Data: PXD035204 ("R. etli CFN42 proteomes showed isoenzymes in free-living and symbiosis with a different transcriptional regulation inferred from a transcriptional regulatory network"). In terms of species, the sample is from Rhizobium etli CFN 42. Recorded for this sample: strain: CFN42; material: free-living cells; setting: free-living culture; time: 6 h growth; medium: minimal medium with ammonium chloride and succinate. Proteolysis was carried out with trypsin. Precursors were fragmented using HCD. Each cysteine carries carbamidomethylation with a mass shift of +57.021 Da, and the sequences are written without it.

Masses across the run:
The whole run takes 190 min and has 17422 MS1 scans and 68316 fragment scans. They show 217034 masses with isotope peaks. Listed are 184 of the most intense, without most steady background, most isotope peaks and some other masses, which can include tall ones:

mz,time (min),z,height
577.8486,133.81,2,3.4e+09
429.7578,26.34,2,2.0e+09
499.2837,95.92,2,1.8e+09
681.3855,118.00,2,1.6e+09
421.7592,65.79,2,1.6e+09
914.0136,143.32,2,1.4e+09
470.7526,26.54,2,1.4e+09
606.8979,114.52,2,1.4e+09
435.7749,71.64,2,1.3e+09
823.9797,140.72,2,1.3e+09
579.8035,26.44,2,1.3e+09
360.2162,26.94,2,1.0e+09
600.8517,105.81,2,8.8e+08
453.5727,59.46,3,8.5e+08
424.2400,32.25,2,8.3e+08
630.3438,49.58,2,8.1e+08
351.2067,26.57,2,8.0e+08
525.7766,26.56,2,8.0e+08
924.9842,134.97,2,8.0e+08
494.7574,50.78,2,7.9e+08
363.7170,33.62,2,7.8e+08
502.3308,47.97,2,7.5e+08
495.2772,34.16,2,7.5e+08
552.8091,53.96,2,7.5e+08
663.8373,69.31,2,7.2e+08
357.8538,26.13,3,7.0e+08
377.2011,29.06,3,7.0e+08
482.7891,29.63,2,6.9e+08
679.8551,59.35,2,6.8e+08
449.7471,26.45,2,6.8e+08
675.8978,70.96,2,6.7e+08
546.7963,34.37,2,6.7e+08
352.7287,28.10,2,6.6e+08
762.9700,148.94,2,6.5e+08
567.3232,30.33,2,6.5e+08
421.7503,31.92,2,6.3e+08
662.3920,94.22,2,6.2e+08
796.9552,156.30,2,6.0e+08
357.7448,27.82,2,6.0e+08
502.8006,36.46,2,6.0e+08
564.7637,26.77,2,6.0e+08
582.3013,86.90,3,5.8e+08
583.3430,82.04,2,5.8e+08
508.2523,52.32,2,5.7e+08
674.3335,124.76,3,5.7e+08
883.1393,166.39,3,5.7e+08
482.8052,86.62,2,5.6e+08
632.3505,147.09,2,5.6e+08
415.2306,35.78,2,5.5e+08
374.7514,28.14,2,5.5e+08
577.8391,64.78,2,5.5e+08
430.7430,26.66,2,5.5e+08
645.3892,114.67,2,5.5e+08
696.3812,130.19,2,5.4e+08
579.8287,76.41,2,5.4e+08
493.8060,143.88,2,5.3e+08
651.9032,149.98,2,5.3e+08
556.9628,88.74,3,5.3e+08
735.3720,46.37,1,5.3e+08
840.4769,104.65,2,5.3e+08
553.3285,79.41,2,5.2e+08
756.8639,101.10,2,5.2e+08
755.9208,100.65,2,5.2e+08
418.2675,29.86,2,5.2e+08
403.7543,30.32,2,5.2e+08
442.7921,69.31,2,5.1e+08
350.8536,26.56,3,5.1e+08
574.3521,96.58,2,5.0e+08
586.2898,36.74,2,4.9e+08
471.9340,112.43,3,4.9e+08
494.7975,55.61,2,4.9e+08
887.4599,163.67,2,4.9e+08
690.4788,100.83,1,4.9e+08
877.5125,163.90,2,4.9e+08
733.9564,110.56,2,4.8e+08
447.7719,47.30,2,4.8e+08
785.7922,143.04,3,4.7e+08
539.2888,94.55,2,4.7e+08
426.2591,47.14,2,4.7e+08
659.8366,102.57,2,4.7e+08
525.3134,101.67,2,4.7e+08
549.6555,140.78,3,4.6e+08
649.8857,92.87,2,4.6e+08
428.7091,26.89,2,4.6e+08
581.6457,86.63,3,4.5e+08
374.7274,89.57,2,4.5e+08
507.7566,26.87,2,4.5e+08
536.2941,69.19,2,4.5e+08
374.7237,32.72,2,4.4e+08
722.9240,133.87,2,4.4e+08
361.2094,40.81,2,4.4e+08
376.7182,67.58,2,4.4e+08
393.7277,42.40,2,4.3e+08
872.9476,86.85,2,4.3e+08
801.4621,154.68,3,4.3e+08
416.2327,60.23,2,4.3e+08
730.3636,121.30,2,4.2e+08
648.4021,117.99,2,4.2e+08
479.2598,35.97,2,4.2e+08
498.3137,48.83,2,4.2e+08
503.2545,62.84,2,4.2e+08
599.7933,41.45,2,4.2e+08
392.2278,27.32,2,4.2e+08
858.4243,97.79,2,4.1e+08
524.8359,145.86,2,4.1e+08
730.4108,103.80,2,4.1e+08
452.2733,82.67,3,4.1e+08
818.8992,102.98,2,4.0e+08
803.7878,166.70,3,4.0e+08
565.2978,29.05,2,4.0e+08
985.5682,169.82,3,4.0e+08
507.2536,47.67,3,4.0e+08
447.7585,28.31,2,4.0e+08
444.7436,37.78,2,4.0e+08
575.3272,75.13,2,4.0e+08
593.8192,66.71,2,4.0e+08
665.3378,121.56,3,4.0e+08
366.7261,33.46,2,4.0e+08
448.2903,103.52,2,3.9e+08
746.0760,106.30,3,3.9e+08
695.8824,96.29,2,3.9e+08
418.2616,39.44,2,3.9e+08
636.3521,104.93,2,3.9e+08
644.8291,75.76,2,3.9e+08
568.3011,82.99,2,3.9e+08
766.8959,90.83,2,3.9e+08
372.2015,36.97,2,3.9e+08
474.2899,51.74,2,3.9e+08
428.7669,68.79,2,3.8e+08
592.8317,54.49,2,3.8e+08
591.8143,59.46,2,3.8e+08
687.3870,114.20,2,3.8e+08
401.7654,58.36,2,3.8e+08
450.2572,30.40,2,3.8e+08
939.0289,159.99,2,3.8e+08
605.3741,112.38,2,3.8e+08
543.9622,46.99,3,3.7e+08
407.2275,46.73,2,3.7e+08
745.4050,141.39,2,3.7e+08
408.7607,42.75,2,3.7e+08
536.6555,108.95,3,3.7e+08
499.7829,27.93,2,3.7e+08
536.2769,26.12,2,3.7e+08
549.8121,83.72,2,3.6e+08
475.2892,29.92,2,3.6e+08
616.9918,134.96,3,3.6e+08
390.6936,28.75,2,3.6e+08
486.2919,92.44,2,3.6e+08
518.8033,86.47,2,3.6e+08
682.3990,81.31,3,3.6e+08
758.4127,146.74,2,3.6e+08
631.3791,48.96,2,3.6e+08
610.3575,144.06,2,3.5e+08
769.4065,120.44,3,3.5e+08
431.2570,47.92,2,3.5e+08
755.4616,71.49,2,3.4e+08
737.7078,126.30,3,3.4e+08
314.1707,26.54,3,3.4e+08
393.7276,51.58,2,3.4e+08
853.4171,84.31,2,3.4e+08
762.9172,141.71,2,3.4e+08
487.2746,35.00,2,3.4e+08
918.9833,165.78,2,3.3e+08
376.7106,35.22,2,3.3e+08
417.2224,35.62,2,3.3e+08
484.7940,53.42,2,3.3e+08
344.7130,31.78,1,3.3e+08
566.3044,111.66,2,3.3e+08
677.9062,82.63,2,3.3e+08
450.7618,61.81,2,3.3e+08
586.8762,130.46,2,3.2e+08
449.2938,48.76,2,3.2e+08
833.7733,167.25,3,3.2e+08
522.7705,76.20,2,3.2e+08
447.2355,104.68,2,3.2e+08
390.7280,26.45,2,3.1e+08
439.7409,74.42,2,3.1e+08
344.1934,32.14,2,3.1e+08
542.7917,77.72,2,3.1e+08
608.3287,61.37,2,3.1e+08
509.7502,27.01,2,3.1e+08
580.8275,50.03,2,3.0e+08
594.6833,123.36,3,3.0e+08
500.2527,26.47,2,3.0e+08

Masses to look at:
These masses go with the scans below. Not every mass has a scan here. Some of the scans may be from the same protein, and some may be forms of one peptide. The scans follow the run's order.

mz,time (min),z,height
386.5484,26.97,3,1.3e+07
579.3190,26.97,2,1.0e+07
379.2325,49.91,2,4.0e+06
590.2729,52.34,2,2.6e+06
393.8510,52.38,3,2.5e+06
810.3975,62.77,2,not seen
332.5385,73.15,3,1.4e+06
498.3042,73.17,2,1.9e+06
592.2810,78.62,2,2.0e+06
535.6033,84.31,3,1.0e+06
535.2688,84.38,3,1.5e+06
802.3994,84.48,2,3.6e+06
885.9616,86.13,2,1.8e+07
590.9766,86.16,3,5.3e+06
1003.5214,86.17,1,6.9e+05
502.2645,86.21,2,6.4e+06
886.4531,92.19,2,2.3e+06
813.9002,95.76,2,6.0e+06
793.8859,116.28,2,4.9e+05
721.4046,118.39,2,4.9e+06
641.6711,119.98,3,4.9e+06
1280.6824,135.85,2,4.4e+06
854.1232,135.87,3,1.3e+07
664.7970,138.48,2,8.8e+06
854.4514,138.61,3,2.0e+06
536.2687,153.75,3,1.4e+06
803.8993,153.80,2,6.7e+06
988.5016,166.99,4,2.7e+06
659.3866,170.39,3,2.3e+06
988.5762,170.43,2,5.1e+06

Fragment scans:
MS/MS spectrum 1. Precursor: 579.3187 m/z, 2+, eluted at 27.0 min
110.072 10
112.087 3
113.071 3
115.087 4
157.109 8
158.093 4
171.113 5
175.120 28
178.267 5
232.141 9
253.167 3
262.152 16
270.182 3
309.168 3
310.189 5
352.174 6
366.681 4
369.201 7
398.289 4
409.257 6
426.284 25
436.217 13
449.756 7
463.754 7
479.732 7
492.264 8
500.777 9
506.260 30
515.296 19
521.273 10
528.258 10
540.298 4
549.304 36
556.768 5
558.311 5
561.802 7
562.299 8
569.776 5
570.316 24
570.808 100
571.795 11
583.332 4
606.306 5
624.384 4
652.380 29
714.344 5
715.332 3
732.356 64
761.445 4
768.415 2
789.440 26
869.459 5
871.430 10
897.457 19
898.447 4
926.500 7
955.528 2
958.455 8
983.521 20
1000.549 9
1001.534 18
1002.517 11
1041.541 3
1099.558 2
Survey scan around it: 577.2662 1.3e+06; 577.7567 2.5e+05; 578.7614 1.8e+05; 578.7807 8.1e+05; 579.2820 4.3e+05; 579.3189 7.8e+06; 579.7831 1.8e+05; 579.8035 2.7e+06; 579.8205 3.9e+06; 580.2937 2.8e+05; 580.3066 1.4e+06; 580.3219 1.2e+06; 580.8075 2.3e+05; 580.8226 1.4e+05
Marked peaks:
- 570.81: prec-NH3++
- 732.36: y6
- 506.26: y4
- 652.38: b6
- 175.12: y1
- 789.44: b7
- 426.28: b4
- 570.32: prec-H2O++
- 983.52: b9
- 1001.53: y8
- 436.22: y7-NH3++
- 110.07: Imm-H
- 521.27: y9-NH3++
- 871.43: y7-NH3
- 232.14: y2
- 492.26: b9++
- 157.11: y1-H2O
- 369.20: y3
- 463.75: b8++
- 926.50: b8
- 409.26: b4-NH3
- 352.17: y3-NH3
- 171.11: int(GL)
- 714.34: y6-H2O
- 624.38: a6
- 761.45: a7
- 158.09: y1-NH3
- 398.29: a4
- 366.68: y6++
- 112.09: Imm-R-NH3
- 715.33: y6-NH3
- 253.17: b5-H2O++
- 1041.54: y9-NH3
- 270.18: b3
- 955.53: a9
Likeliest peptide: VGLRPEHHGR, probability 99%
From: Dipeptide ABC transporter, ATP-binding protein (dppFch1, Q2KC82)

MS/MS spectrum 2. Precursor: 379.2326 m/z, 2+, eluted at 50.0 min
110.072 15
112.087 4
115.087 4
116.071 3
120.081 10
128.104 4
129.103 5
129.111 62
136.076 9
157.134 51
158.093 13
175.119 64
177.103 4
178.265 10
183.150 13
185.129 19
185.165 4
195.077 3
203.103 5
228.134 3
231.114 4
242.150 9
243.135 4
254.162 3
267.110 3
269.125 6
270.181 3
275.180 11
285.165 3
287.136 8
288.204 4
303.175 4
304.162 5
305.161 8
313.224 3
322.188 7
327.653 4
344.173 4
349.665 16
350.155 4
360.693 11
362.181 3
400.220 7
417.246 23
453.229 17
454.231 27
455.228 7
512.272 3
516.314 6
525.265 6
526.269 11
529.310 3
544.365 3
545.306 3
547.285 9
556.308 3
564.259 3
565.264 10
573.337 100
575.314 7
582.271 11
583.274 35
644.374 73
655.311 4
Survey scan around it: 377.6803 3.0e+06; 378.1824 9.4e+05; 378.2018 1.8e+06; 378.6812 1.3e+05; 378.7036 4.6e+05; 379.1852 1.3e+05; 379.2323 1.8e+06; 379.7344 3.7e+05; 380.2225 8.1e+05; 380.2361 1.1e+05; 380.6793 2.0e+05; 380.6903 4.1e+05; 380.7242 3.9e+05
Marked peaks:
- 573.34: y5
- 644.37: y6
- 175.12: y1
- 157.13: a2
- 417.25: y3
- 185.13: b2
- 158.09: y1-NH3
- 242.15: b3
- 287.14: y2-NH3
- 400.22: y3-NH3
- 516.31: y4
- 304.16: y2
- 243.14: int(IE)
- 112.09: Imm-R-NH3
- 228.13: int(AGV)
- 270.18: int(GVI)
- 556.31: y5-NH3
Likeliest peptide: LAGVIER, probability 50%; else LAGVLER, probability 50%
Leucine and isoleucine cannot be told apart here.
From: Biosynthetic peptidoglycan transglycosylase (mtgA, Q2K330)

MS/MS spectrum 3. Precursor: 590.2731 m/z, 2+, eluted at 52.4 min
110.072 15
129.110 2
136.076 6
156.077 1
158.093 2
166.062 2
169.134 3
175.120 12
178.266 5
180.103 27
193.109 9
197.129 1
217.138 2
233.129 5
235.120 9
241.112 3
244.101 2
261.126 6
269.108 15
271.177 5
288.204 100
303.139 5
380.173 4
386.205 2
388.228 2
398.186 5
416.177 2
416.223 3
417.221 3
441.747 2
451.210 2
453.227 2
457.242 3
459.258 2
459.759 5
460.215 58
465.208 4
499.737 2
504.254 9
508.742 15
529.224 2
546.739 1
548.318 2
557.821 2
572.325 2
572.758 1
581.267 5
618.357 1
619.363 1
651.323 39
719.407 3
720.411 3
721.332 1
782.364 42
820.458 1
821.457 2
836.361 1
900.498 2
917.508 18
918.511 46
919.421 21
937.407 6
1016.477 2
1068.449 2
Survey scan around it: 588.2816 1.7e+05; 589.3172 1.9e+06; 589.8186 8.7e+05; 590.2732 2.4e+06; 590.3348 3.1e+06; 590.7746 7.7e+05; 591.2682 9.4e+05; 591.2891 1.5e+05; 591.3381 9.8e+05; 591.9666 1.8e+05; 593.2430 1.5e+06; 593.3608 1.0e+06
Marked peaks:
- 460.22: y8++
- 782.36: y7
- 651.32: y6
- 919.42: y8
- 110.07: Imm-H
- 508.74: y9++
- 269.11: int(HM)
- 175.12: y1
- 504.25: y5
- 235.12: int(PH)
- 136.08: Imm-Y
- 261.13: b2
- 398.19: b3
- 233.13: a2
- 581.27: prec-H2O++
- 380.17: b3-H2O
- 241.11: int(HM-CO)
- 417.22: y4
- 158.09: y1-NH3
- 451.21: y8-H2O++
- 1016.48: y9
- 416.18: int(HMF)
- 499.74: y9-H2O++
- 529.22: b4
Likeliest peptide: YPHMFSGGQR, probability 99%
From: Dipeptide ABC transporter, ATP-binding protein (dppFch1, Q2KC82)

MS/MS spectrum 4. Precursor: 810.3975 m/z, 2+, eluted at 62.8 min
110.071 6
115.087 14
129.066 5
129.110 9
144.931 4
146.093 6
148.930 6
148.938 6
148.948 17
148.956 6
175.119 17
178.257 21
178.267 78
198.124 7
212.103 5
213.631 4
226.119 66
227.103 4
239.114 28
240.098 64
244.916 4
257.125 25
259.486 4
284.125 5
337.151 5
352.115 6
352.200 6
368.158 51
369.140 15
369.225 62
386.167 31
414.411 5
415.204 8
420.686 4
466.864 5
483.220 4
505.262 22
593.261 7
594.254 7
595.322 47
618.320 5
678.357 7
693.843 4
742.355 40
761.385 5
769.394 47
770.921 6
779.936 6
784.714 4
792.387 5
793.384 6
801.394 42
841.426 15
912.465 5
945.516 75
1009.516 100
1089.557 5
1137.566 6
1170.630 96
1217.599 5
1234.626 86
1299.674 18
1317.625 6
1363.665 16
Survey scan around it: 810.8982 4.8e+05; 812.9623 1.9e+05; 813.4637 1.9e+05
Marked peaks:
- 1009.52: y9
- 1170.63: y11-CH4SO
- 1234.63: y11
- 945.52: y9-CH4SO
- 226.12: int(PQ)
- 240.10: b2-NH3
- 369.23: y3
- 368.16: b3-H2O
- 595.32: y5
- 801.39: prec-H2O++
- 742.36: y6
- 386.17: b3
- 239.11: b2-H2O
- 257.13: b2
- 505.26: y9++
- 1299.67: y12-CH4SO
- 175.12: y1
- 1363.67: y12
- 369.14: b3-NH3
- 841.43: y7
- 415.20: int(PAVM[+15.9949])
- 678.36: y6-CH4SO
- 198.12: int(PQ-CO)
- 594.25: b5-NH3
- 352.20: y3-NH3
- 1137.57: y10
- 1217.60: y11-NH3
- 912.47: y8
- 483.22: b4
- 227.10: int(EP)
Likeliest peptide: QQEPQPAVM[+15.9949]PEPPR, probability 99%
From: Hypothetical conserved protein (RHE_CH01810, Q2K983)

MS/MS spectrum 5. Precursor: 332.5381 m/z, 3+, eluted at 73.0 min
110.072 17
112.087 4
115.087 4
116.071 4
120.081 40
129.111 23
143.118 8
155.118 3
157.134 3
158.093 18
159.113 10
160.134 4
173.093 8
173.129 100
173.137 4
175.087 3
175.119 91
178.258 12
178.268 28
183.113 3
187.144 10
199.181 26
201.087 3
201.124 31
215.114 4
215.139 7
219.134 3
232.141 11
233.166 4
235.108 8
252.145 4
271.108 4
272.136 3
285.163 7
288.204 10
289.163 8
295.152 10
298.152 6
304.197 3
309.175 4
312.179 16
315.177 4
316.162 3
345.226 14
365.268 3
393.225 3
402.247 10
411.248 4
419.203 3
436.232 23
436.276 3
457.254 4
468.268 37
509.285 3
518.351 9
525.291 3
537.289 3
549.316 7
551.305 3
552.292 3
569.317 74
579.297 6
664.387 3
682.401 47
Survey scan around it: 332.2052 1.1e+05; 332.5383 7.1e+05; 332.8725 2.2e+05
Marked peaks:
- 173.13: a2
- 175.12: y1
- 569.32: y5
- 682.40: y6
- 468.27: y4
- 201.12: b2
- 158.09: y1-NH3
- 110.07: Imm-H
- 312.18: y2
- 187.14: int(LT-CO)
- 402.25: b8-H2O++
- 295.15: y2-NH3
- 285.16: y5++
- 215.14: int(LT)
- 411.25: y3
- 112.09: Imm-R-NH3
- 552.29: y5-NH3
- 551.31: y5-H2O
- 664.39: y6-H2O
- 183.11: b2-H2O
Likeliest peptide: ISLLTGVHR, probability 99%
From: Hypothetical conserved protein (RHE_PF00175, Q2JZC0)

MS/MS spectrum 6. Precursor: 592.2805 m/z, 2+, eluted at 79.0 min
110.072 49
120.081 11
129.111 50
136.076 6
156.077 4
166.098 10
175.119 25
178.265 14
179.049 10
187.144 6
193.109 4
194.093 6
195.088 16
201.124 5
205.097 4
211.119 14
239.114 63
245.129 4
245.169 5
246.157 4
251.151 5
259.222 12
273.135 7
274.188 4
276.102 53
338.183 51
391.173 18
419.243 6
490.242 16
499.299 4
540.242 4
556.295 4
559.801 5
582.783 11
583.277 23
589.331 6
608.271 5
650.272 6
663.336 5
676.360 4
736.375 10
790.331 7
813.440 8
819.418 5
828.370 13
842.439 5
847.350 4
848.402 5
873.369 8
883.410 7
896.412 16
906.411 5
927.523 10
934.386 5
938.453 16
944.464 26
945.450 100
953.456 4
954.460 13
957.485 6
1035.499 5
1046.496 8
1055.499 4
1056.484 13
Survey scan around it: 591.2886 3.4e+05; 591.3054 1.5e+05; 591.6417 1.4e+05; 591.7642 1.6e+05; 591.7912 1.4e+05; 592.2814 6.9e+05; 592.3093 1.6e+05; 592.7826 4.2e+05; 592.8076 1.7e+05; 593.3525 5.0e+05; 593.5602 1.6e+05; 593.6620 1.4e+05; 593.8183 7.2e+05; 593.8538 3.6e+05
Marked peaks: -
Likeliest peptide: unassigned

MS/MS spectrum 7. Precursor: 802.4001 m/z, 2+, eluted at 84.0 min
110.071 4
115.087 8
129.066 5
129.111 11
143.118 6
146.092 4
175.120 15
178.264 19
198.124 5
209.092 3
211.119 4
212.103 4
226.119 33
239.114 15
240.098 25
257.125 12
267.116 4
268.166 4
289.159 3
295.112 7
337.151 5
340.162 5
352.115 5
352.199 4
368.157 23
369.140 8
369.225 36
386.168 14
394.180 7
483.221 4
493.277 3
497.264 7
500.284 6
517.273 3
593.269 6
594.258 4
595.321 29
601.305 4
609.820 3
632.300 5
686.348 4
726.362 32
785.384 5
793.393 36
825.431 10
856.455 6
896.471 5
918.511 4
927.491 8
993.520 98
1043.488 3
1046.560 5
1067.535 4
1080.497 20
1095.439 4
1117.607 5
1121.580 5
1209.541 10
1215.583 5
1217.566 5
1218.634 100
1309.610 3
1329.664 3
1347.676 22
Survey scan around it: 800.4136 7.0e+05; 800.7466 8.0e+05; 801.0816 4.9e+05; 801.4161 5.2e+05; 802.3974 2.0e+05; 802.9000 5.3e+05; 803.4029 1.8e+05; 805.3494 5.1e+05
Against scan 4, the neutral mass is about 15.99 Da lighter. Shared peaks include that scan's b2, b3, b4, y1, y3 and y5. Moved by the same mass, divided by the ion's charge: that scan's y6 to 726.36, y7 to 825.43, y8 to 896.47, y9 to 993.52, y9++ to 497.26.
Marked peaks:
- 1218.63: y11
- 993.52: y9
- 793.39: prec-H2O++
- 369.23: y3
- 226.12: int(PQ)
- 726.36: y6
- 595.32: y5
- 240.10: b2-NH3
- 368.16: b3-H2O
- 1347.68: y12
- 175.12: y1
- 239.11: b2-H2O
- 386.17: b3
- 257.13: b2
- 825.43: y7
- 369.14: b3-NH3
- 497.26: y9++
- 593.27: b5-H2O
- 198.12: int(PQ-CO)
- 1121.58: y10
- 896.47: y8
- 1217.57: b11-H2O
- 483.22: b4
- 352.20: y3-NH3
- 594.26: b5-NH3
- 268.17: int(PAV)
- 601.31: y11-NH3++
- 1329.66: y12-H2O
- 609.82: y11++
- 493.28: int(PQPAV)
Likeliest peptide: QQEPQPAVMPEPPR, probability 99%
From: Hypothetical conserved protein (RHE_CH01810, Q2K983)

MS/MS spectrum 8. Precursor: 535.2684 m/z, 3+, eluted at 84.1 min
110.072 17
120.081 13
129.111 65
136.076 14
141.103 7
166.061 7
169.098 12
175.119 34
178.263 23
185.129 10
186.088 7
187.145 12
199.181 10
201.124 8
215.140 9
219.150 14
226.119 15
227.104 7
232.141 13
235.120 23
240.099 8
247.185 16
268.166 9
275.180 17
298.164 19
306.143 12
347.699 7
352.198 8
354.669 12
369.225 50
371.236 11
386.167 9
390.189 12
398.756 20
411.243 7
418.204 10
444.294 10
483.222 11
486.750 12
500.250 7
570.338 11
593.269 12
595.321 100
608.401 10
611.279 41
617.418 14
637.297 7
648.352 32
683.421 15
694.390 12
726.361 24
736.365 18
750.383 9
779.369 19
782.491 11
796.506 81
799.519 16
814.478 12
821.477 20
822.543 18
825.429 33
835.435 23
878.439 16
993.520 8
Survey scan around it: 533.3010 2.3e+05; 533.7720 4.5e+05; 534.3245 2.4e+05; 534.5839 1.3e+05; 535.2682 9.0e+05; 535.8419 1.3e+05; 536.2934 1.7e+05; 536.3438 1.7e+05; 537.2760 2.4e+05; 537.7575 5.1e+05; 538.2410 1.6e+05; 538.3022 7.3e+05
The same neutral mass as scan 7, at another charge and at about the same time. Shared peaks include scan 7's b3, b4, y1, y3, y5, y6, y7 and y9.
Marked peaks:
- 595.32: y5
- 369.23: y3
- 611.28: b5
- 175.12: y1
- 825.43: y7
- 726.36: y6
- 779.37: b7
- 298.16: y5++
- 878.44: b8
- 593.27: b5-H2O
- 483.22: b4
- 386.17: b3
- 268.17: int(PAV)
- 352.20: y3-NH3
- 240.10: b2-NH3
- 993.52: y9
Likeliest peptide: QQEPQPAVMPEPPR, probability 99%
From: Hypothetical conserved protein (RHE_CH01810, Q2K983)

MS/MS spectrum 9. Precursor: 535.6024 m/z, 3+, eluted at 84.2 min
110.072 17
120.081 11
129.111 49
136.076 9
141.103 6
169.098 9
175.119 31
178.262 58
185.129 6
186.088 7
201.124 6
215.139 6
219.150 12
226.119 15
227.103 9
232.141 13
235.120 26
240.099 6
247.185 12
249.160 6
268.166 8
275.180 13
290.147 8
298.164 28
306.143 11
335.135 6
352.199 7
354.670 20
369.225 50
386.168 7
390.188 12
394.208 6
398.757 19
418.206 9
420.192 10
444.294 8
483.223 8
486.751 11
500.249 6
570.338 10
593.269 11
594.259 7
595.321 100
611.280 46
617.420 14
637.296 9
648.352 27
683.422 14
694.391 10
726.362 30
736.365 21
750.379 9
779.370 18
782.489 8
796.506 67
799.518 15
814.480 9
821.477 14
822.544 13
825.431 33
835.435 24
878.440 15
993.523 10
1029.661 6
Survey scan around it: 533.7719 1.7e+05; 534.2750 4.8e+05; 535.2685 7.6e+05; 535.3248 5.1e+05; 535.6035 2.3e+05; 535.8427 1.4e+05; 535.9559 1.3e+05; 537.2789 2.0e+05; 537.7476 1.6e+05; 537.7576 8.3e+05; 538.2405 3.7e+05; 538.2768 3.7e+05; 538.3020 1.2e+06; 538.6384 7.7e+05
Marked peaks:
- 595.32: y5
- 369.23: y3
- 611.28: b5
- 825.43: y7
- 175.12: y1
- 726.36: y6
- 298.16: y5++
- 779.37: b7
- 878.44: b8
- 593.27: b5-H2O
- 993.52: y9
- 268.17: int(PAV)
- 483.22: b4
- 352.20: y3-NH3
- 386.17: b3
- 594.26: b5-NH3
- 394.21: int(PQPA)
- 240.10: b2-NH3
Likeliest peptide: QQEPQPAVMPEPPR as its M+1 isotope, probability 99%
From: Hypothetical conserved protein (RHE_CH01810, Q2K983)

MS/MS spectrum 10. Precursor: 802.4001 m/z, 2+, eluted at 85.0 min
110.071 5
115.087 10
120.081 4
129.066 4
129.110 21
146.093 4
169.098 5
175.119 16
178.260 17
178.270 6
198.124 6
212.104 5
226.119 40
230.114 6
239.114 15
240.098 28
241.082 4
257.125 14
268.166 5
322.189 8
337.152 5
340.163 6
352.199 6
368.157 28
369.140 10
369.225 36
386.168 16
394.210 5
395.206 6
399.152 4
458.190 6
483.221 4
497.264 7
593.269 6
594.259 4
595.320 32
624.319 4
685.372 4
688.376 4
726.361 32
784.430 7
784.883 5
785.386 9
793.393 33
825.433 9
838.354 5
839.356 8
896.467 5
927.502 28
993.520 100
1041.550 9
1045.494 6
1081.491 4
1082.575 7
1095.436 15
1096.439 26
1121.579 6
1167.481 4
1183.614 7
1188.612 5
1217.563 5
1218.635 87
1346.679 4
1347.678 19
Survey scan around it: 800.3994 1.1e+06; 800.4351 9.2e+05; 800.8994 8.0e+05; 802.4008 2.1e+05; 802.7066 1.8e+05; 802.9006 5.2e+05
The same precursor as scan 7. The peaks in common include that scan's y6, y7, y8, y9, y9++, y10, y11 and y12.
Marked peaks:
- 993.52: y9
- 1218.64: y11
- 226.12: int(PQ)
- 369.23: y3
- 793.39: prec-H2O++
- 726.36: y6
- 595.32: y5
- 240.10: b2-NH3
- 368.16: b3-H2O
- 1347.68: y12
- 386.17: b3
- 175.12: y1
- 239.11: b2-H2O
- 257.13: b2
- 369.14: b3-NH3
- 825.43: y7
- 497.26: y9++
- 352.20: y3-NH3
- 198.12: int(PQ-CO)
- 1121.58: y10
- 593.27: b5-H2O
- 268.17: int(PAV)
- 896.47: y8
- 394.21: int(PQPA)
- 1217.56: b11-H2O
- 169.10: int(PA)
- 483.22: b4
- 624.32: int(PQPAVM)
Likeliest peptide: QQEPQPAVMPEPPR, probability 99%
From: Hypothetical conserved protein (RHE_CH01810, Q2K983)

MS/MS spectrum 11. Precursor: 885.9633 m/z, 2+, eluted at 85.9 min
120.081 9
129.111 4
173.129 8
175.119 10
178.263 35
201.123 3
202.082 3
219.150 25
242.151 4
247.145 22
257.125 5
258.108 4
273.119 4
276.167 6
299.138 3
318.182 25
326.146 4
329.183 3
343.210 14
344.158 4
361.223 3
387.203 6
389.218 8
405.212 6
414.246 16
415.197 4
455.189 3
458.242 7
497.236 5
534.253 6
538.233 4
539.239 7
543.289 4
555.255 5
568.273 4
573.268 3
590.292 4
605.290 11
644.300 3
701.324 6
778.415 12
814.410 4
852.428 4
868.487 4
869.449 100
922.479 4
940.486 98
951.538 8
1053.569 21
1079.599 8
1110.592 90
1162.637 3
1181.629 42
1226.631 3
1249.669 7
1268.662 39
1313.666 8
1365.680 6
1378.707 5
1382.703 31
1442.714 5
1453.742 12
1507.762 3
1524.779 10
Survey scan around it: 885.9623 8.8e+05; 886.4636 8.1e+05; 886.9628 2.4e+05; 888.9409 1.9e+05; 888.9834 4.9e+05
Marked peaks:
- 869.45: y8
- 940.49: y9
- 1110.59: y11
- 1181.63: y12
- 1268.66: y13
- 1382.70: y14
- 318.18: b3
- 219.15: a2
- 247.15: b2
- 1053.57: y10
- 414.25: y4
- 343.21: y3
- 1453.74: y15
- 1524.78: y16
- 175.12: y1
- 120.08: Imm-F
- 389.22: b4
- 1365.68: y14-NH3
- 701.32: b8-NH3
- 257.13: int(AAN)
- 242.15: int(VAA)
- 590.29: b6
- 852.43: y8-NH3
- 344.16: int(AANS)
- 814.41: b9-NH3
- 543.29: y5
- 922.48: y9-H2O
- 273.12: int(ANS)
- 361.22: a4
- 329.18: int(SAGI)
- 1507.76: b16-H2O
- 573.27: b6-NH3
- 202.08: int(NS)
- 644.30: b7-NH3
Likeliest peptide: FVAANSAGIAPQTEAPAR, probability 99%
From: Hypothetical conserved protein (RHE_CH01810, Q2K983)

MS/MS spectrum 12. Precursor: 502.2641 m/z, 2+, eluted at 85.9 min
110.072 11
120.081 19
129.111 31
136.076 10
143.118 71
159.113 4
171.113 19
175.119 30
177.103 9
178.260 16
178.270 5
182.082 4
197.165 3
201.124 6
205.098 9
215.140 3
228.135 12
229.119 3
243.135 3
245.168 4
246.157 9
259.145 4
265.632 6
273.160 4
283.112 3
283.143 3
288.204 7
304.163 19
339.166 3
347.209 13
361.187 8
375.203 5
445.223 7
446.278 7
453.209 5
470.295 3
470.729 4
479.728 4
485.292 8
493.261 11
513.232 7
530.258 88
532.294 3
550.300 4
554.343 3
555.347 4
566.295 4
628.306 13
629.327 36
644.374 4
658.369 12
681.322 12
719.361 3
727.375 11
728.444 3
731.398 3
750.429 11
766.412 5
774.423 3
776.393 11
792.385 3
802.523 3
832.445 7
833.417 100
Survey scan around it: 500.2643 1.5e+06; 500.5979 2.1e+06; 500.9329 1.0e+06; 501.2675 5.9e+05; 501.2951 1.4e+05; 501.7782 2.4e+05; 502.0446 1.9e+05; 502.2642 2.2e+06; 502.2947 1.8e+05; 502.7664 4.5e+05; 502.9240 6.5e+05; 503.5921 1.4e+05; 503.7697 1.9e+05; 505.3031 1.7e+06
Marked peaks:
- 833.42: y7
- 530.26: y4
- 143.12: a2
- 629.33: y5
- 175.12: y1
- 120.08: Imm-F
- 171.11: b2
- 304.16: y2
- 347.21: a4
- 228.14: b3
- 776.39: y6
- 493.26: prec-H2O++
- 205.10: int(GF)
- 177.10: int(GF-CO)
- 513.23: y4-NH3
- 265.63: y4++
- 375.20: b4
Likeliest peptide: GIGFVPEER, probability 99%
From: Probable branched-chain amino acid ABC transporter, ATP-binding protein (RHE_PE00277, Q2K0R8)

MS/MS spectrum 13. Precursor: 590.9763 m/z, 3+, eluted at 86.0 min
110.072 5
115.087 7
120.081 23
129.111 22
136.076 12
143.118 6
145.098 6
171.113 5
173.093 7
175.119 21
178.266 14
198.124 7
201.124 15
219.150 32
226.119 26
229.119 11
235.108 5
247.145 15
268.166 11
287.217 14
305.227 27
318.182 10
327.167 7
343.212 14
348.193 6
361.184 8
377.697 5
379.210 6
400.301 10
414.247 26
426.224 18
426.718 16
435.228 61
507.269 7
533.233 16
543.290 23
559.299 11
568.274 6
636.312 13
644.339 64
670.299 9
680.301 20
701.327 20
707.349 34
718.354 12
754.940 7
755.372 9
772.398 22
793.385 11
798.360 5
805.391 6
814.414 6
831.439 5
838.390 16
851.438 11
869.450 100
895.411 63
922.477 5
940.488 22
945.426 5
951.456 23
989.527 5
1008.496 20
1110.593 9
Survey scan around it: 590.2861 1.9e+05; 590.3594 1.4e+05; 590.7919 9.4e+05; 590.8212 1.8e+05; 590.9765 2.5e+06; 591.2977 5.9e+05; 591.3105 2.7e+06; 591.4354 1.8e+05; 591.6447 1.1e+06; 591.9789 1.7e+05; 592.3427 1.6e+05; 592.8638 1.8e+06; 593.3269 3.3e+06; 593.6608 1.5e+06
The same neutral mass as scan 11, in a different charge state and at about the same time. Recurring here: that scan's b3, y1, y3, y4, y5, y8, y9 and y11.
Marked peaks:
- 869.45: y8
- 644.34: y6
- 435.23: y8++
- 219.15: a2
- 226.12: int(PQ)
- 414.25: y4
- 120.08: Imm-F
- 543.29: y5
- 940.49: y9
- 772.40: y7
- 175.12: y1
- 701.33: b8-NH3
- 426.22: y8-H2O++
- 426.72: y8-NH3++
- 247.15: b2
- 343.21: y3
- 718.35: b8
- 851.44: y8-H2O
- 318.18: b3
- 1110.59: y11
- 755.37: y7-NH3
- 327.17: int(PQT)
- 198.12: int(PQ-CO)
- 814.41: b9-NH3
- 143.12: int(VA-CO)
- 171.11: int(VA)
- 831.44: b9
- 377.70: y7-H2O++
- 922.48: y9-H2O
Likeliest peptide: FVAANSAGIAPQTEAPAR, probability 99%
From: Hypothetical conserved protein (RHE_CH01810, Q2K983)

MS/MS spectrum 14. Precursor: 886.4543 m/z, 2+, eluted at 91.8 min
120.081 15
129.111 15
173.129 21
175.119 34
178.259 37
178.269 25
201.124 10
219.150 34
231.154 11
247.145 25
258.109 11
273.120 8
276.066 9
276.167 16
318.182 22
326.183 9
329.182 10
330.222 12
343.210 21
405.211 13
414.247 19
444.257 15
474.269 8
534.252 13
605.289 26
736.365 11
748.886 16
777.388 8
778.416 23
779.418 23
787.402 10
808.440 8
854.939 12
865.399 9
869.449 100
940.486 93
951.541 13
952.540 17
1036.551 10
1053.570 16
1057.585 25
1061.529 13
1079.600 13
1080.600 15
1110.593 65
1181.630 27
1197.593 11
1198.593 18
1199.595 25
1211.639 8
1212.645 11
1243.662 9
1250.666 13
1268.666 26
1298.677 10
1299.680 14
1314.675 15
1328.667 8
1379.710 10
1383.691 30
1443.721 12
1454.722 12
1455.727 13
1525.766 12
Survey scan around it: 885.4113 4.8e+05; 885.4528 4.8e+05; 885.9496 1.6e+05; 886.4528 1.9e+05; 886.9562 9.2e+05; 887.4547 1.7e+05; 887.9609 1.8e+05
Marked peaks:
- 175.12: y1
- 219.15: a2
- 1383.69: y14
- 247.15: b2
- 318.18: b3
- 343.21: y3
- 414.25: y4
- 120.08: Imm-F
- 1455.73: y15 isotope
- 1454.72: y15
- 1525.77: y16
- 1036.55: y10-H2O
- 326.18: y3-NH3
Likeliest peptide: FVAANSAGIAPETEAPAR, probability 90%
From: Hypothetical conserved protein (RHE_CH01810, Q2K983) (or a close relative)

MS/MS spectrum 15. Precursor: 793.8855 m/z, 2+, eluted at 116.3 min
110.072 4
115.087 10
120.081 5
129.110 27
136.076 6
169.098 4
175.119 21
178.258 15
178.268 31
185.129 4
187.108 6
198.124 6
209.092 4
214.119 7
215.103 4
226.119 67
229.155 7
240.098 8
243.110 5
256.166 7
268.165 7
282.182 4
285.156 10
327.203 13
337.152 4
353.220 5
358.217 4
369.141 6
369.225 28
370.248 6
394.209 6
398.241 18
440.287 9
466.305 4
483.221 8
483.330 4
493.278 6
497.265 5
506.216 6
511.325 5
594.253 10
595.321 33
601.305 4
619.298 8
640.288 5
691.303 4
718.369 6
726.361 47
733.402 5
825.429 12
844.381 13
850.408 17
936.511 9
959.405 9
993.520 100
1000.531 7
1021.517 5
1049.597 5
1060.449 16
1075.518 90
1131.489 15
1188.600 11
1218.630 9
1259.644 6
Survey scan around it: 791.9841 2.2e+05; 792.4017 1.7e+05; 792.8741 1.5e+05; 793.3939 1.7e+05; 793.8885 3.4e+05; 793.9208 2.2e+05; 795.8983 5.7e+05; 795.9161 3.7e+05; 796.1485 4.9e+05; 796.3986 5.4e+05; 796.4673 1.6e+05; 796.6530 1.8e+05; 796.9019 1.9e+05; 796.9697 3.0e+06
Compared with scan 8, the neutral mass is about 17.03 Da lighter. Shared peaks include scan 8's y1, y3, y5, y6, y7 and y9. Shifted by that mass: scan 8's b3 to 369.14, b5 to 594.25.
Marked peaks:
- 993.52: y9
- 726.36: y6
- 595.32: y5
- 369.23: y3
- 175.12: y1
- 844.38: b8-NH3
- 825.43: y7
- 594.25: b5
- 1218.63: y11
- 240.10: b2
- 483.22: int(QEPQ)
- 268.17: int(PAV)
- 493.28: int(PQPAV)
- 369.14: b3
- 394.21: int(PQPA)
- 497.27: y9++
- 691.30: b6
- 601.31: y11-NH3++
Likeliest peptide: [-17.0265]-QQEPQPAVMPEPPR, probability 99%
From: Hypothetical conserved protein (RHE_CH01810, Q2K983)

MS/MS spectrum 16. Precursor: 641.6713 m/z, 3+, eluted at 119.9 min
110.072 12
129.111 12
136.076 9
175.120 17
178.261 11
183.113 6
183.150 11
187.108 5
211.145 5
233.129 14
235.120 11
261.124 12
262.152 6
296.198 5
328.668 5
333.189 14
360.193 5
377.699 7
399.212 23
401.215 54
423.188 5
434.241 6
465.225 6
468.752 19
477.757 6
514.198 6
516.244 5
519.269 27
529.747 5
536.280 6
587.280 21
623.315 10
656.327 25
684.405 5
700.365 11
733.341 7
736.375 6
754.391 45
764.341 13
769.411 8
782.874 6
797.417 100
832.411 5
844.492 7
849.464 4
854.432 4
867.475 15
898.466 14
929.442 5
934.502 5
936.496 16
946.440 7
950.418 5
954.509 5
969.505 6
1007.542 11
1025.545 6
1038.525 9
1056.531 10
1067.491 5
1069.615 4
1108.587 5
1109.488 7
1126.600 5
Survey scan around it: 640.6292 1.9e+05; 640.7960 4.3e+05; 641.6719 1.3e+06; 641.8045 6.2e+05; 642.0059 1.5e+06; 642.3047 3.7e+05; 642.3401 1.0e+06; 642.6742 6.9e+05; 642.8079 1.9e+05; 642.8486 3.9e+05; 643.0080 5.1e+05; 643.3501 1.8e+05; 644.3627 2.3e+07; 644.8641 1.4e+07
Marked peaks:
- 797.42: y7
- 401.22: y3
- 754.39: b7
- 399.21: y7++
- 587.28: y5
- 468.75: b9-H2O++
- 175.12: y1
- 936.50: b9-H2O
- 867.48: b8
- 898.47: y8
- 233.13: int(PY-CO)
- 261.12: int(PY)
- 110.07: Imm-H
- 700.37: y6
- 183.15: int(PI-CO)
- 1007.54: b10-H2O
- 235.12: b2
- 1056.53: y10
- 136.08: Imm-Y
- 1038.53: y10-H2O
- 377.70: b7++
- 477.76: b9++
- 969.51: y9
- 434.24: b8++
- 736.38: b7-H2O
- 1025.55: b10
- 1108.59: b11-H2O
- 1126.60: b11
- 211.15: int(PI)
- 516.24: y4
- 954.51: b9
- 849.46: b8-H2O
Likeliest peptide: HPYTAALLSATPIADPER, probability 99%
From: Dipeptide ABC transporter, ATP-binding protein (dppFch1, Q2KC82)

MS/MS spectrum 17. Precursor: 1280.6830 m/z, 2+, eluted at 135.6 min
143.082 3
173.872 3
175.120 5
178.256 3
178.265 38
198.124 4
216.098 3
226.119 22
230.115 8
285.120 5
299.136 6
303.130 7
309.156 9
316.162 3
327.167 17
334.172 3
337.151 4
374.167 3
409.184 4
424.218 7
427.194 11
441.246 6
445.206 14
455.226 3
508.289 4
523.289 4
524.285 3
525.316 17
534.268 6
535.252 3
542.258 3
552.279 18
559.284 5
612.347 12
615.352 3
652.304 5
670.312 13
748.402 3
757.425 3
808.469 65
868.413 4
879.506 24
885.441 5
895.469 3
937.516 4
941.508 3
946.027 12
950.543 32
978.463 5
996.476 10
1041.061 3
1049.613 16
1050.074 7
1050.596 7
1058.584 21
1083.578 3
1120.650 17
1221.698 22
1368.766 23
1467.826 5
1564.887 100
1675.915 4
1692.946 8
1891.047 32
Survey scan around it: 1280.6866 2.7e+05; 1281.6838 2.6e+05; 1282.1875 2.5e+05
Marked peaks:
- 1564.89: y16
- 808.47: y8
- 950.54: y10
- 1891.05: y19
- 879.51: y9
- 1368.77: y14
- 226.12: int(QP)
- 1221.70: y13
- 1058.58: y21++
- 552.28: int(PQPTQ)
- 1120.65: y12
- 327.17: int(QPT)
- 525.32: y5
- 1049.61: y11
- 445.21: b5
- 670.31: b7
- 946.03: y19++
- 612.35: y6
- 427.19: b5-H2O
- 996.48: b10
- 309.16: int(QPT-H2O)
- 1692.95: y17
- 230.12: b3
- 1050.07: y21-NH3++
- 424.22: int(PQPT)
- 303.13: int(SSQ)
- 299.14: b4-H2O
- 978.46: b10-H2O
- 175.12: y1
- 652.30: b7-H2O
- 1467.83: y15
- 285.12: int(SSQ-H2O)
- 937.52: y19-NH3++
- 868.41: b9
- 198.12: int(QP-CO)
- 1675.92: y17-NH3
- 523.29: int(PTQPV)
- 508.29: y5-NH3
- 542.26: b6
- 455.23: int(QPTQ)
- 216.10: int(SQ)
- 374.17: int(ASSQ)
- 615.35: int(PVFTAV)
- 143.08: b2
Likeliest peptide: AASSQPQPTQPVFTAVAAPVSPGPVR, probability 99%
From: Hypothetical conserved protein (RHE_CH01810, Q2K983)

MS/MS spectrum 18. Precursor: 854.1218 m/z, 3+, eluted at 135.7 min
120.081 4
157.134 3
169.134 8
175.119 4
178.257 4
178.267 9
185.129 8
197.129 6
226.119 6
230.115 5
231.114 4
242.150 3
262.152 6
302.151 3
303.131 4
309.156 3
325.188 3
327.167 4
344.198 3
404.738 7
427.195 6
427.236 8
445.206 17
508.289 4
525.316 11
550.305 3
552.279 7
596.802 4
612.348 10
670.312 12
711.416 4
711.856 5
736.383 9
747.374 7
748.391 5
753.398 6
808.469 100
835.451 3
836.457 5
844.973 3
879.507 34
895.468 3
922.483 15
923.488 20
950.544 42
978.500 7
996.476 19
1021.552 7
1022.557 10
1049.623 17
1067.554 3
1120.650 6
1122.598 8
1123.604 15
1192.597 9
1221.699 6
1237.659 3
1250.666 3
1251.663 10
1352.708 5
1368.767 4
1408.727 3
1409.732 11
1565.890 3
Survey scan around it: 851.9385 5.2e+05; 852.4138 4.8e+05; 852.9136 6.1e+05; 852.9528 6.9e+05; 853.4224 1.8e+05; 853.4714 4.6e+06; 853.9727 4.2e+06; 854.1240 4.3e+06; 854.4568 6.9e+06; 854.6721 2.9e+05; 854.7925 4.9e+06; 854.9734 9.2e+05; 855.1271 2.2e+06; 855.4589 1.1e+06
Same neutral mass as scan 17, in a different charge state and at about the same time. Recurring here: scan 17's y5, y6, y8, y9, y10, y12, y13 and y14.
Marked peaks:
- 808.47: y8
- 950.54: y10
- 879.51: y9
- 996.48: b10
- 445.21: b5
- 670.31: b7
- 525.32: y5
- 612.35: y6
- 1192.60: b12
- 169.13: int(PV-CO)
- 552.28: int(PQPTQ)
- 404.74: y8++
- 427.20: b5-H2O
- 1120.65: y12
- 197.13: int(PV)
- 1221.70: y13
- 226.12: int(QP)
- 230.12: b3
- 327.17: int(QPT)
- 1368.77: y14
- 120.08: Imm-F
- 303.13: int(SSQ)
- 711.42: y7
- 175.12: y1
- 508.29: y5-NH3
- 344.20: int(PVF)
- 325.19: int(QPV)
- 309.16: int(QPT-H2O)
- 242.15: int(AVA)
Likeliest peptide: AASSQPQPTQPVFTAVAAPVSPGPVR, probability 99%
From: Hypothetical conserved protein (RHE_CH01810, Q2K983)

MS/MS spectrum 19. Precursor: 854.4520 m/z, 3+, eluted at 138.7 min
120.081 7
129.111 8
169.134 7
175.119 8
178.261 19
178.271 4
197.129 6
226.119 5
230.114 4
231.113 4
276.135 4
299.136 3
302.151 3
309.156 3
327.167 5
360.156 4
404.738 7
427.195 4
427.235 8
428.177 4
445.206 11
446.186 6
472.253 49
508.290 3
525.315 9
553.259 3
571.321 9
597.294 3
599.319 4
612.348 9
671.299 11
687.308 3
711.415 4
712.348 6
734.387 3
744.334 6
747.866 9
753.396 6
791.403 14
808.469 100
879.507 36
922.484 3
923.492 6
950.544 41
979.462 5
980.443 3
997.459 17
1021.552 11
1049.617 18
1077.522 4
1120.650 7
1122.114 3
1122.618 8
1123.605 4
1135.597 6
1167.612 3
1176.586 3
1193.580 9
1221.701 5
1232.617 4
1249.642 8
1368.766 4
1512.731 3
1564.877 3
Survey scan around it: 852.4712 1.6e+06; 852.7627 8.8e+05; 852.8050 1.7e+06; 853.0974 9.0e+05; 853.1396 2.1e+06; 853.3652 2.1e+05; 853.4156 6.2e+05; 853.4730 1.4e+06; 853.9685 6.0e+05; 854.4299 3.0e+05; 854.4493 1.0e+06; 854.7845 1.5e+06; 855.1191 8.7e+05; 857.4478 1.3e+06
Compared with scan 17, the neutral mass is about 0.98 Da heavier. Recurring here: that scan's y8, y9, y10, y11, y12, y13, y14 and y16. Shifted by that mass: that scan's b7 to 671.30, b10 to 997.46.
Marked peaks:
- 808.47: y8
- 950.54: y10
- 879.51: y9
- 1049.62: y11
- 997.46: b10
- 671.30: b7
- 445.21: b5
- 1193.58: b12
- 612.35: y6
- 525.32: y5
- 175.12: y1
- 169.13: int(PV-CO)
- 404.74: y8++
- 1120.65: y12
- 120.08: Imm-F
- 197.13: int(PV)
- 1221.70: y13
- 327.17: int(PTQ)
- 226.12: int(QP)
- 1368.77: y14
- 428.18: b5-NH3
- 427.20: b5-H2O
- 711.42: y7
- 230.11: b3
- 309.16: int(PTQ-H2O)
- 1564.88: y16
- 299.14: b4-H2O
- 553.26: int(PQ[+0.9840]PTQ)
- 508.29: y5-NH3
- 1512.73: b15
- 980.44: b10-NH3
Likeliest peptide: AASSQPQ[+0.9840]PTQPVFTAVAAPVSPGPVR, probability 85%; else AASSQ[+0.9840]PQPTQPVFTAVAAPVSPGPVR, probability 5%
Positional isomers that this scan does not fully resolve.
From: Hypothetical conserved protein (RHE_CH01810, Q2K983)

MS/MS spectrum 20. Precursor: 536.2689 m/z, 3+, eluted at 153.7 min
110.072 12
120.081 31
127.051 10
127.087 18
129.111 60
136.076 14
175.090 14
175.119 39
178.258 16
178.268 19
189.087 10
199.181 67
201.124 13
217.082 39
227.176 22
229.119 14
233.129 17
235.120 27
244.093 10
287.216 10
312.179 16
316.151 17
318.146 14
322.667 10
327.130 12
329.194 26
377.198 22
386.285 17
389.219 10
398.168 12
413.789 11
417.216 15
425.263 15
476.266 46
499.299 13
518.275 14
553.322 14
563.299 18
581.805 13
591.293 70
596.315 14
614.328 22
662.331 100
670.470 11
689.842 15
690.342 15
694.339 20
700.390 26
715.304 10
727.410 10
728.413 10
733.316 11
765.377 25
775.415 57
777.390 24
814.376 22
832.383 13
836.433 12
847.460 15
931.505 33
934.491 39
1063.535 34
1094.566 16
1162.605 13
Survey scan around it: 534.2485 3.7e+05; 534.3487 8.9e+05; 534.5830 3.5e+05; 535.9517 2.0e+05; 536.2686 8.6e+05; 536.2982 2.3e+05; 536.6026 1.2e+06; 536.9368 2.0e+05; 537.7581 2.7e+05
Marked peaks:
- 662.33: y6
- 591.29: y5
- 775.42: y7
- 476.27: y4
- 175.12: y1
- 931.51: y9
- 814.38: b9-H2O
- 377.20: y3
- 1094.57: y10
- 417.22: int(PYGV)
- 596.32: y11++
- 318.15: int(PYG)
- 136.08: Imm-Y
- 832.38: b9
- 327.13: b4-H2O
- 398.17: b5-H2O
- 733.32: b8
- 322.67: y6-H2O++
- 244.09: b3
- 715.30: b8-H2O
Likeliest peptide: GDATAPYGVIADVMAR, probability 99%
From: Protein transporter protein (tolR, Q2K4L5)
Another precursor seems to contribute: ILSEVESFFQIHR (3+), giving b2 227.18, y2 312.18, y3 425.26, y4 553.32, y5 700.39, y6 847.46, y7 934.49, y8 1063.54, y9 1162.61

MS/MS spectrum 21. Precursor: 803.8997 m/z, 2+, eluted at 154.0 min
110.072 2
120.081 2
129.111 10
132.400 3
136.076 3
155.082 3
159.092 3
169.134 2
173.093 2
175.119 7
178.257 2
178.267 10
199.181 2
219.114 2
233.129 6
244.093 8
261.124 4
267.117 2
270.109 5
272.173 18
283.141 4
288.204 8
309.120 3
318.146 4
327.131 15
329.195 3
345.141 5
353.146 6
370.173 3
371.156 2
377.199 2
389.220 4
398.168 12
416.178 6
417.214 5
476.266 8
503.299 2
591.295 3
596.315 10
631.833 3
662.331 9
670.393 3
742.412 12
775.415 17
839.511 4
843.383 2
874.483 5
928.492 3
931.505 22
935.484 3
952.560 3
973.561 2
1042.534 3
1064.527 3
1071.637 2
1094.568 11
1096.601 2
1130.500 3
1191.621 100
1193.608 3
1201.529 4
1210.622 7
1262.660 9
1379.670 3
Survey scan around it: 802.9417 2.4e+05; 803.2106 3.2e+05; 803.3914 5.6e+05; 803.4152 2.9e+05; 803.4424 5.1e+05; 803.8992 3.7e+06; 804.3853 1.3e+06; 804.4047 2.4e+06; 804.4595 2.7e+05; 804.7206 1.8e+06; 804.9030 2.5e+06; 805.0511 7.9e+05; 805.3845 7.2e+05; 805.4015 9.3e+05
The same neutral mass as scan 20, in a different charge state and at about the same time. The peaks in common include scan 20's y3, y4, y5, y6, y7, y9, y10 and y11++.
Marked peaks:
- 1191.62: y11
- 931.51: y9
- 775.42: y7
- 327.13: b4-H2O
- 398.17: b5-H2O
- 1094.57: y10
- 596.32: y11++
- 662.33: y6
- 1262.66: y12
- 476.27: y4
- 244.09: b3
- 175.12: y1
- 416.18: b5
- 233.13: int(PY-CO)
- 874.48: y8
- 345.14: b4
- 417.21: int(PYGV)
- 318.15: int(PYG)
- 261.12: int(PY)
- 136.08: Imm-Y
- 155.08: int(AT-H2O)
- 591.30: y5
- 631.83: y12++
- 173.09: int(AT)
- 377.20: y3
Likeliest peptide: GDATAPYGVIADVMAR, probability 99%
From: Protein transporter protein (tolR, Q2K4L5)

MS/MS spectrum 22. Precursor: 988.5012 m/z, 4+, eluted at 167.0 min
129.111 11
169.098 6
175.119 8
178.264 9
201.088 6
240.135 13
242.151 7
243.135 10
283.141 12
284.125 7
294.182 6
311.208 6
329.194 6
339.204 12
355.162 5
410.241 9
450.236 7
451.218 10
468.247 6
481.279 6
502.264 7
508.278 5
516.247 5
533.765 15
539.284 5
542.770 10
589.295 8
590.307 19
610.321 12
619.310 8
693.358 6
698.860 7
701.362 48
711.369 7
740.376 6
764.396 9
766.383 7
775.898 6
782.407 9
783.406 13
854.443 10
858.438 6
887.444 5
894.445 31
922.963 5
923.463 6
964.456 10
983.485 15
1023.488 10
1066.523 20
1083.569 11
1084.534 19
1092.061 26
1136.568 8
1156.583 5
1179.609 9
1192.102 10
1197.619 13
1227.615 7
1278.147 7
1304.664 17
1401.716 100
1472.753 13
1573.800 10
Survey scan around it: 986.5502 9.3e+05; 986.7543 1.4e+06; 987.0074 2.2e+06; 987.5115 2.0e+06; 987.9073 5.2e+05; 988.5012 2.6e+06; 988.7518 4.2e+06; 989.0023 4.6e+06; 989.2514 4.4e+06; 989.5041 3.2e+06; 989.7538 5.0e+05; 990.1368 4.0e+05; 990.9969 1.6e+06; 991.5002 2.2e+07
Marked peaks:
- 1401.72: y13
- 701.36: y13++
- 894.45: y8
- 1092.06: y22++
- 1066.52: b10-H2O
- 1084.53: b10
- 1304.66: y12
- 983.49: b9
- 783.41: b7
- 1472.75: y14
- 1197.62: b11
- 240.14: int(PAA)
- 339.20: b3
- 451.22: b4-NH3
- 1573.80: y15
- 243.14: int(LE)
- 854.44: b8
- 1023.49: y9
- 1192.10: y24++
- 410.24: int(PAAVA)
- 1179.61: b11-H2O
- 589.30: y5
- 175.12: y1
- 1136.57: y10
- 619.31: b6-NH3
- 502.26: y4
- 450.24: b4-H2O
- 766.38: b7-NH3
- 1227.62: y25++
- 242.15: int(LQ)
- 1278.15: y26++
- 481.28: int(PAAVAA)
- 923.46: y18++ isotope
- 169.10: int(PA)
- 311.21: a3
- 468.25: b4
- 201.09: int(AE)
- 887.44: y17++
- 508.28: int(PLEPA)
- 516.25: int(PAFAE)
- 922.96: y18++
- 1156.58: y23++
Likeliest peptide: QPLEPAFAETLQATAAEPAAVAAETAPPALEPAHSPTER, probability 98%
From: Hypothetical conserved protein (RHE_CH01810, Q2K983)

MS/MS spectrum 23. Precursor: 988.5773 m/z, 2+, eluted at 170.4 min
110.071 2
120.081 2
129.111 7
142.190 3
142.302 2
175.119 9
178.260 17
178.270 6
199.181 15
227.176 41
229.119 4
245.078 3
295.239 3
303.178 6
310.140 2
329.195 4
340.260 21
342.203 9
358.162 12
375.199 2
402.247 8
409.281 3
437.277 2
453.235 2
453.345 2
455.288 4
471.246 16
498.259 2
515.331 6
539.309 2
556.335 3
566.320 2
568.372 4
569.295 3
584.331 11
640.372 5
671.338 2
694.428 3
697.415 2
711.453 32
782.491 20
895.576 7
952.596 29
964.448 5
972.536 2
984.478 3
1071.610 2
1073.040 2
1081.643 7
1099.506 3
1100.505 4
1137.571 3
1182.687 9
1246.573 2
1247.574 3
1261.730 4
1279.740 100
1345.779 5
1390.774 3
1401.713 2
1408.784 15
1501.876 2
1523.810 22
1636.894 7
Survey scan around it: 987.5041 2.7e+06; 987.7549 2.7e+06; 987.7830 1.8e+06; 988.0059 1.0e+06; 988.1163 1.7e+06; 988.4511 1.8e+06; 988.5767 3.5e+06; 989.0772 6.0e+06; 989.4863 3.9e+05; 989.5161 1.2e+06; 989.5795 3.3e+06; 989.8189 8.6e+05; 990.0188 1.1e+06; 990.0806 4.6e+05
Marked peaks:
- 1279.74: y12
- 227.18: b2
- 711.45: y6
- 952.60: y9
- 1523.81: y14
- 340.26: b3
- 782.49: y7
- 471.25: int(ILDE)
- 1408.78: y13
- 199.18: a2
- 358.16: int(LDE)
- 342.20: int(ILD)
- 1182.69: y11
- 175.12: y1
- 402.25: y3
- 1081.64: y10
- 1636.89: y15
- 895.58: y8
- 515.33: y4
- 303.18: y2
- 640.37: y12++
- 455.29: int(LILD)
- 1261.73: y12-H2O
- 568.37: b5
- 229.12: int(LD)
- 1390.77: y13-H2O
- 245.08: int(DE)
- 409.28: int(PVIV)
- 569.30: int(PTEGLA)
- 694.43: y6-NH3
- 697.42: b6
- 498.26: int(PTEGL)
- 453.35: b4
Likeliest peptide: LLILDEPTEGLAPVIVQR, probability 99%
From: Probable branched-chain amino acid ABC transporter, ATP-binding protein (RHE_PE00277, Q2K0R8)

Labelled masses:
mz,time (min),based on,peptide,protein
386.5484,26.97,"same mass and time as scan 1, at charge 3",VGLRPEHHGR,dppFch1
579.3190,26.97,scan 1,VGLRPEHHGR,dppFch1
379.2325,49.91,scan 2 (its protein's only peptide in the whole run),LAGVIER (I or L uncertain),mtgA (rests on one peptide)
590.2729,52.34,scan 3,YPHMFSGGQR,dppFch1
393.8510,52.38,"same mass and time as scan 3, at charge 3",YPHMFSGGQR,dppFch1
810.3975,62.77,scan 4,QQEPQPAVM[+15.9949]PEPPR,Hypothetical conserved protein (Q2K983)
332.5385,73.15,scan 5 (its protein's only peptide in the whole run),ISLLTGVHR,Hypothetical conserved protein (Q2JZC0) (rests on one peptide)
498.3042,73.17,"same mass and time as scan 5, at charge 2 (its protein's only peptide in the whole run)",ISLLTGVHR,Hypothetical conserved protein (Q2JZC0) (rests on one peptide)
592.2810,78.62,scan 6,not assigned,-
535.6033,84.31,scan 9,QQEPQPAVMPEPPR as its M+1 isotope,Hypothetical conserved protein (Q2K983)
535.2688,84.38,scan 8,QQEPQPAVMPEPPR,Hypothetical conserved protein (Q2K983)
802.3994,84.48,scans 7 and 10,QQEPQPAVMPEPPR,Hypothetical conserved protein (Q2K983)
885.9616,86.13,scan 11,FVAANSAGIAPQTEAPAR,Hypothetical conserved protein (Q2K983)
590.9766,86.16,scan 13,FVAANSAGIAPQTEAPAR,Hypothetical conserved protein (Q2K983)
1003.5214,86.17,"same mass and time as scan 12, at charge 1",GIGFVPEER,"Probable branched-chain amino acid ABC transporter, ATP-binding protein (Q2K0R8)"
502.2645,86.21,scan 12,GIGFVPEER,"Probable branched-chain amino acid ABC transporter, ATP-binding protein (Q2K0R8)"
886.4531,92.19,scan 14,FVAANSAGIAPETEAPAR,Hypothetical conserved protein (Q2K983) (or a close relative)
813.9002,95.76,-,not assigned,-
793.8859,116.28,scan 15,[-17.0265]-QQEPQPAVMPEPPR,Hypothetical conserved protein (Q2K983)
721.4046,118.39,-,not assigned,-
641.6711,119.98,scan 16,HPYTAALLSATPIADPER,dppFch1
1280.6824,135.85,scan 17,AASSQPQPTQPVFTAVAAPVSPGPVR,Hypothetical conserved protein (Q2K983)
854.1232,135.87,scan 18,AASSQPQPTQPVFTAVAAPVSPGPVR,Hypothetical conserved protein (Q2K983)
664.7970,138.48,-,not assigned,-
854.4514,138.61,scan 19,AASSQPQ[+0.9840]PTQPVFTAVAAPVSPGPVR (site uncertain),Hypothetical conserved protein (Q2K983)
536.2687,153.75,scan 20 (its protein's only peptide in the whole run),GDATAPYGVIADVMAR,tolR (rests on one peptide)
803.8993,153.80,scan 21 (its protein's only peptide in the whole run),GDATAPYGVIADVMAR,tolR (rests on one peptide)
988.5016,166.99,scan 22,QPLEPAFAETLQATAAEPAAVAAETAPPALEPAHSPTER,Hypothetical conserved protein (Q2K983)
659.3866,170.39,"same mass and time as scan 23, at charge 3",LLILDEPTEGLAPVIVQR,"Probable branched-chain amino acid ABC transporter, ATP-binding protein (Q2K0R8)"
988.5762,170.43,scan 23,LLILDEPTEGLAPVIVQR,"Probable branched-chain amino acid ABC transporter, ATP-binding protein (Q2K0R8)"

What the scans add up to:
- Scans 1, 3 and 16: 3 peptides of Dipeptide ABC transporter, ATP-binding protein (dppFch1, Q2KC82). These scans cover residues 137-156 and 244-261 of its 317 residues.
- Scans 4, 7, 8, 9, 10, 11, 13, 14, 15, 17, 18, 19 and 22: 5 peptides of Hypothetical conserved protein (RHE_CH01810, Q2K983). These scans cover residues 77-94 and 129-207 of its 289 residues. 1 of the peptides could also come from a close relative.
- Scans 12 and 23: 2 peptides of Probable branched-chain amino acid ABC transporter, ATP-binding protein (RHE_PE00277, Q2K0R8). These scans cover residues 80-88 and 154-171 of its 233 residues.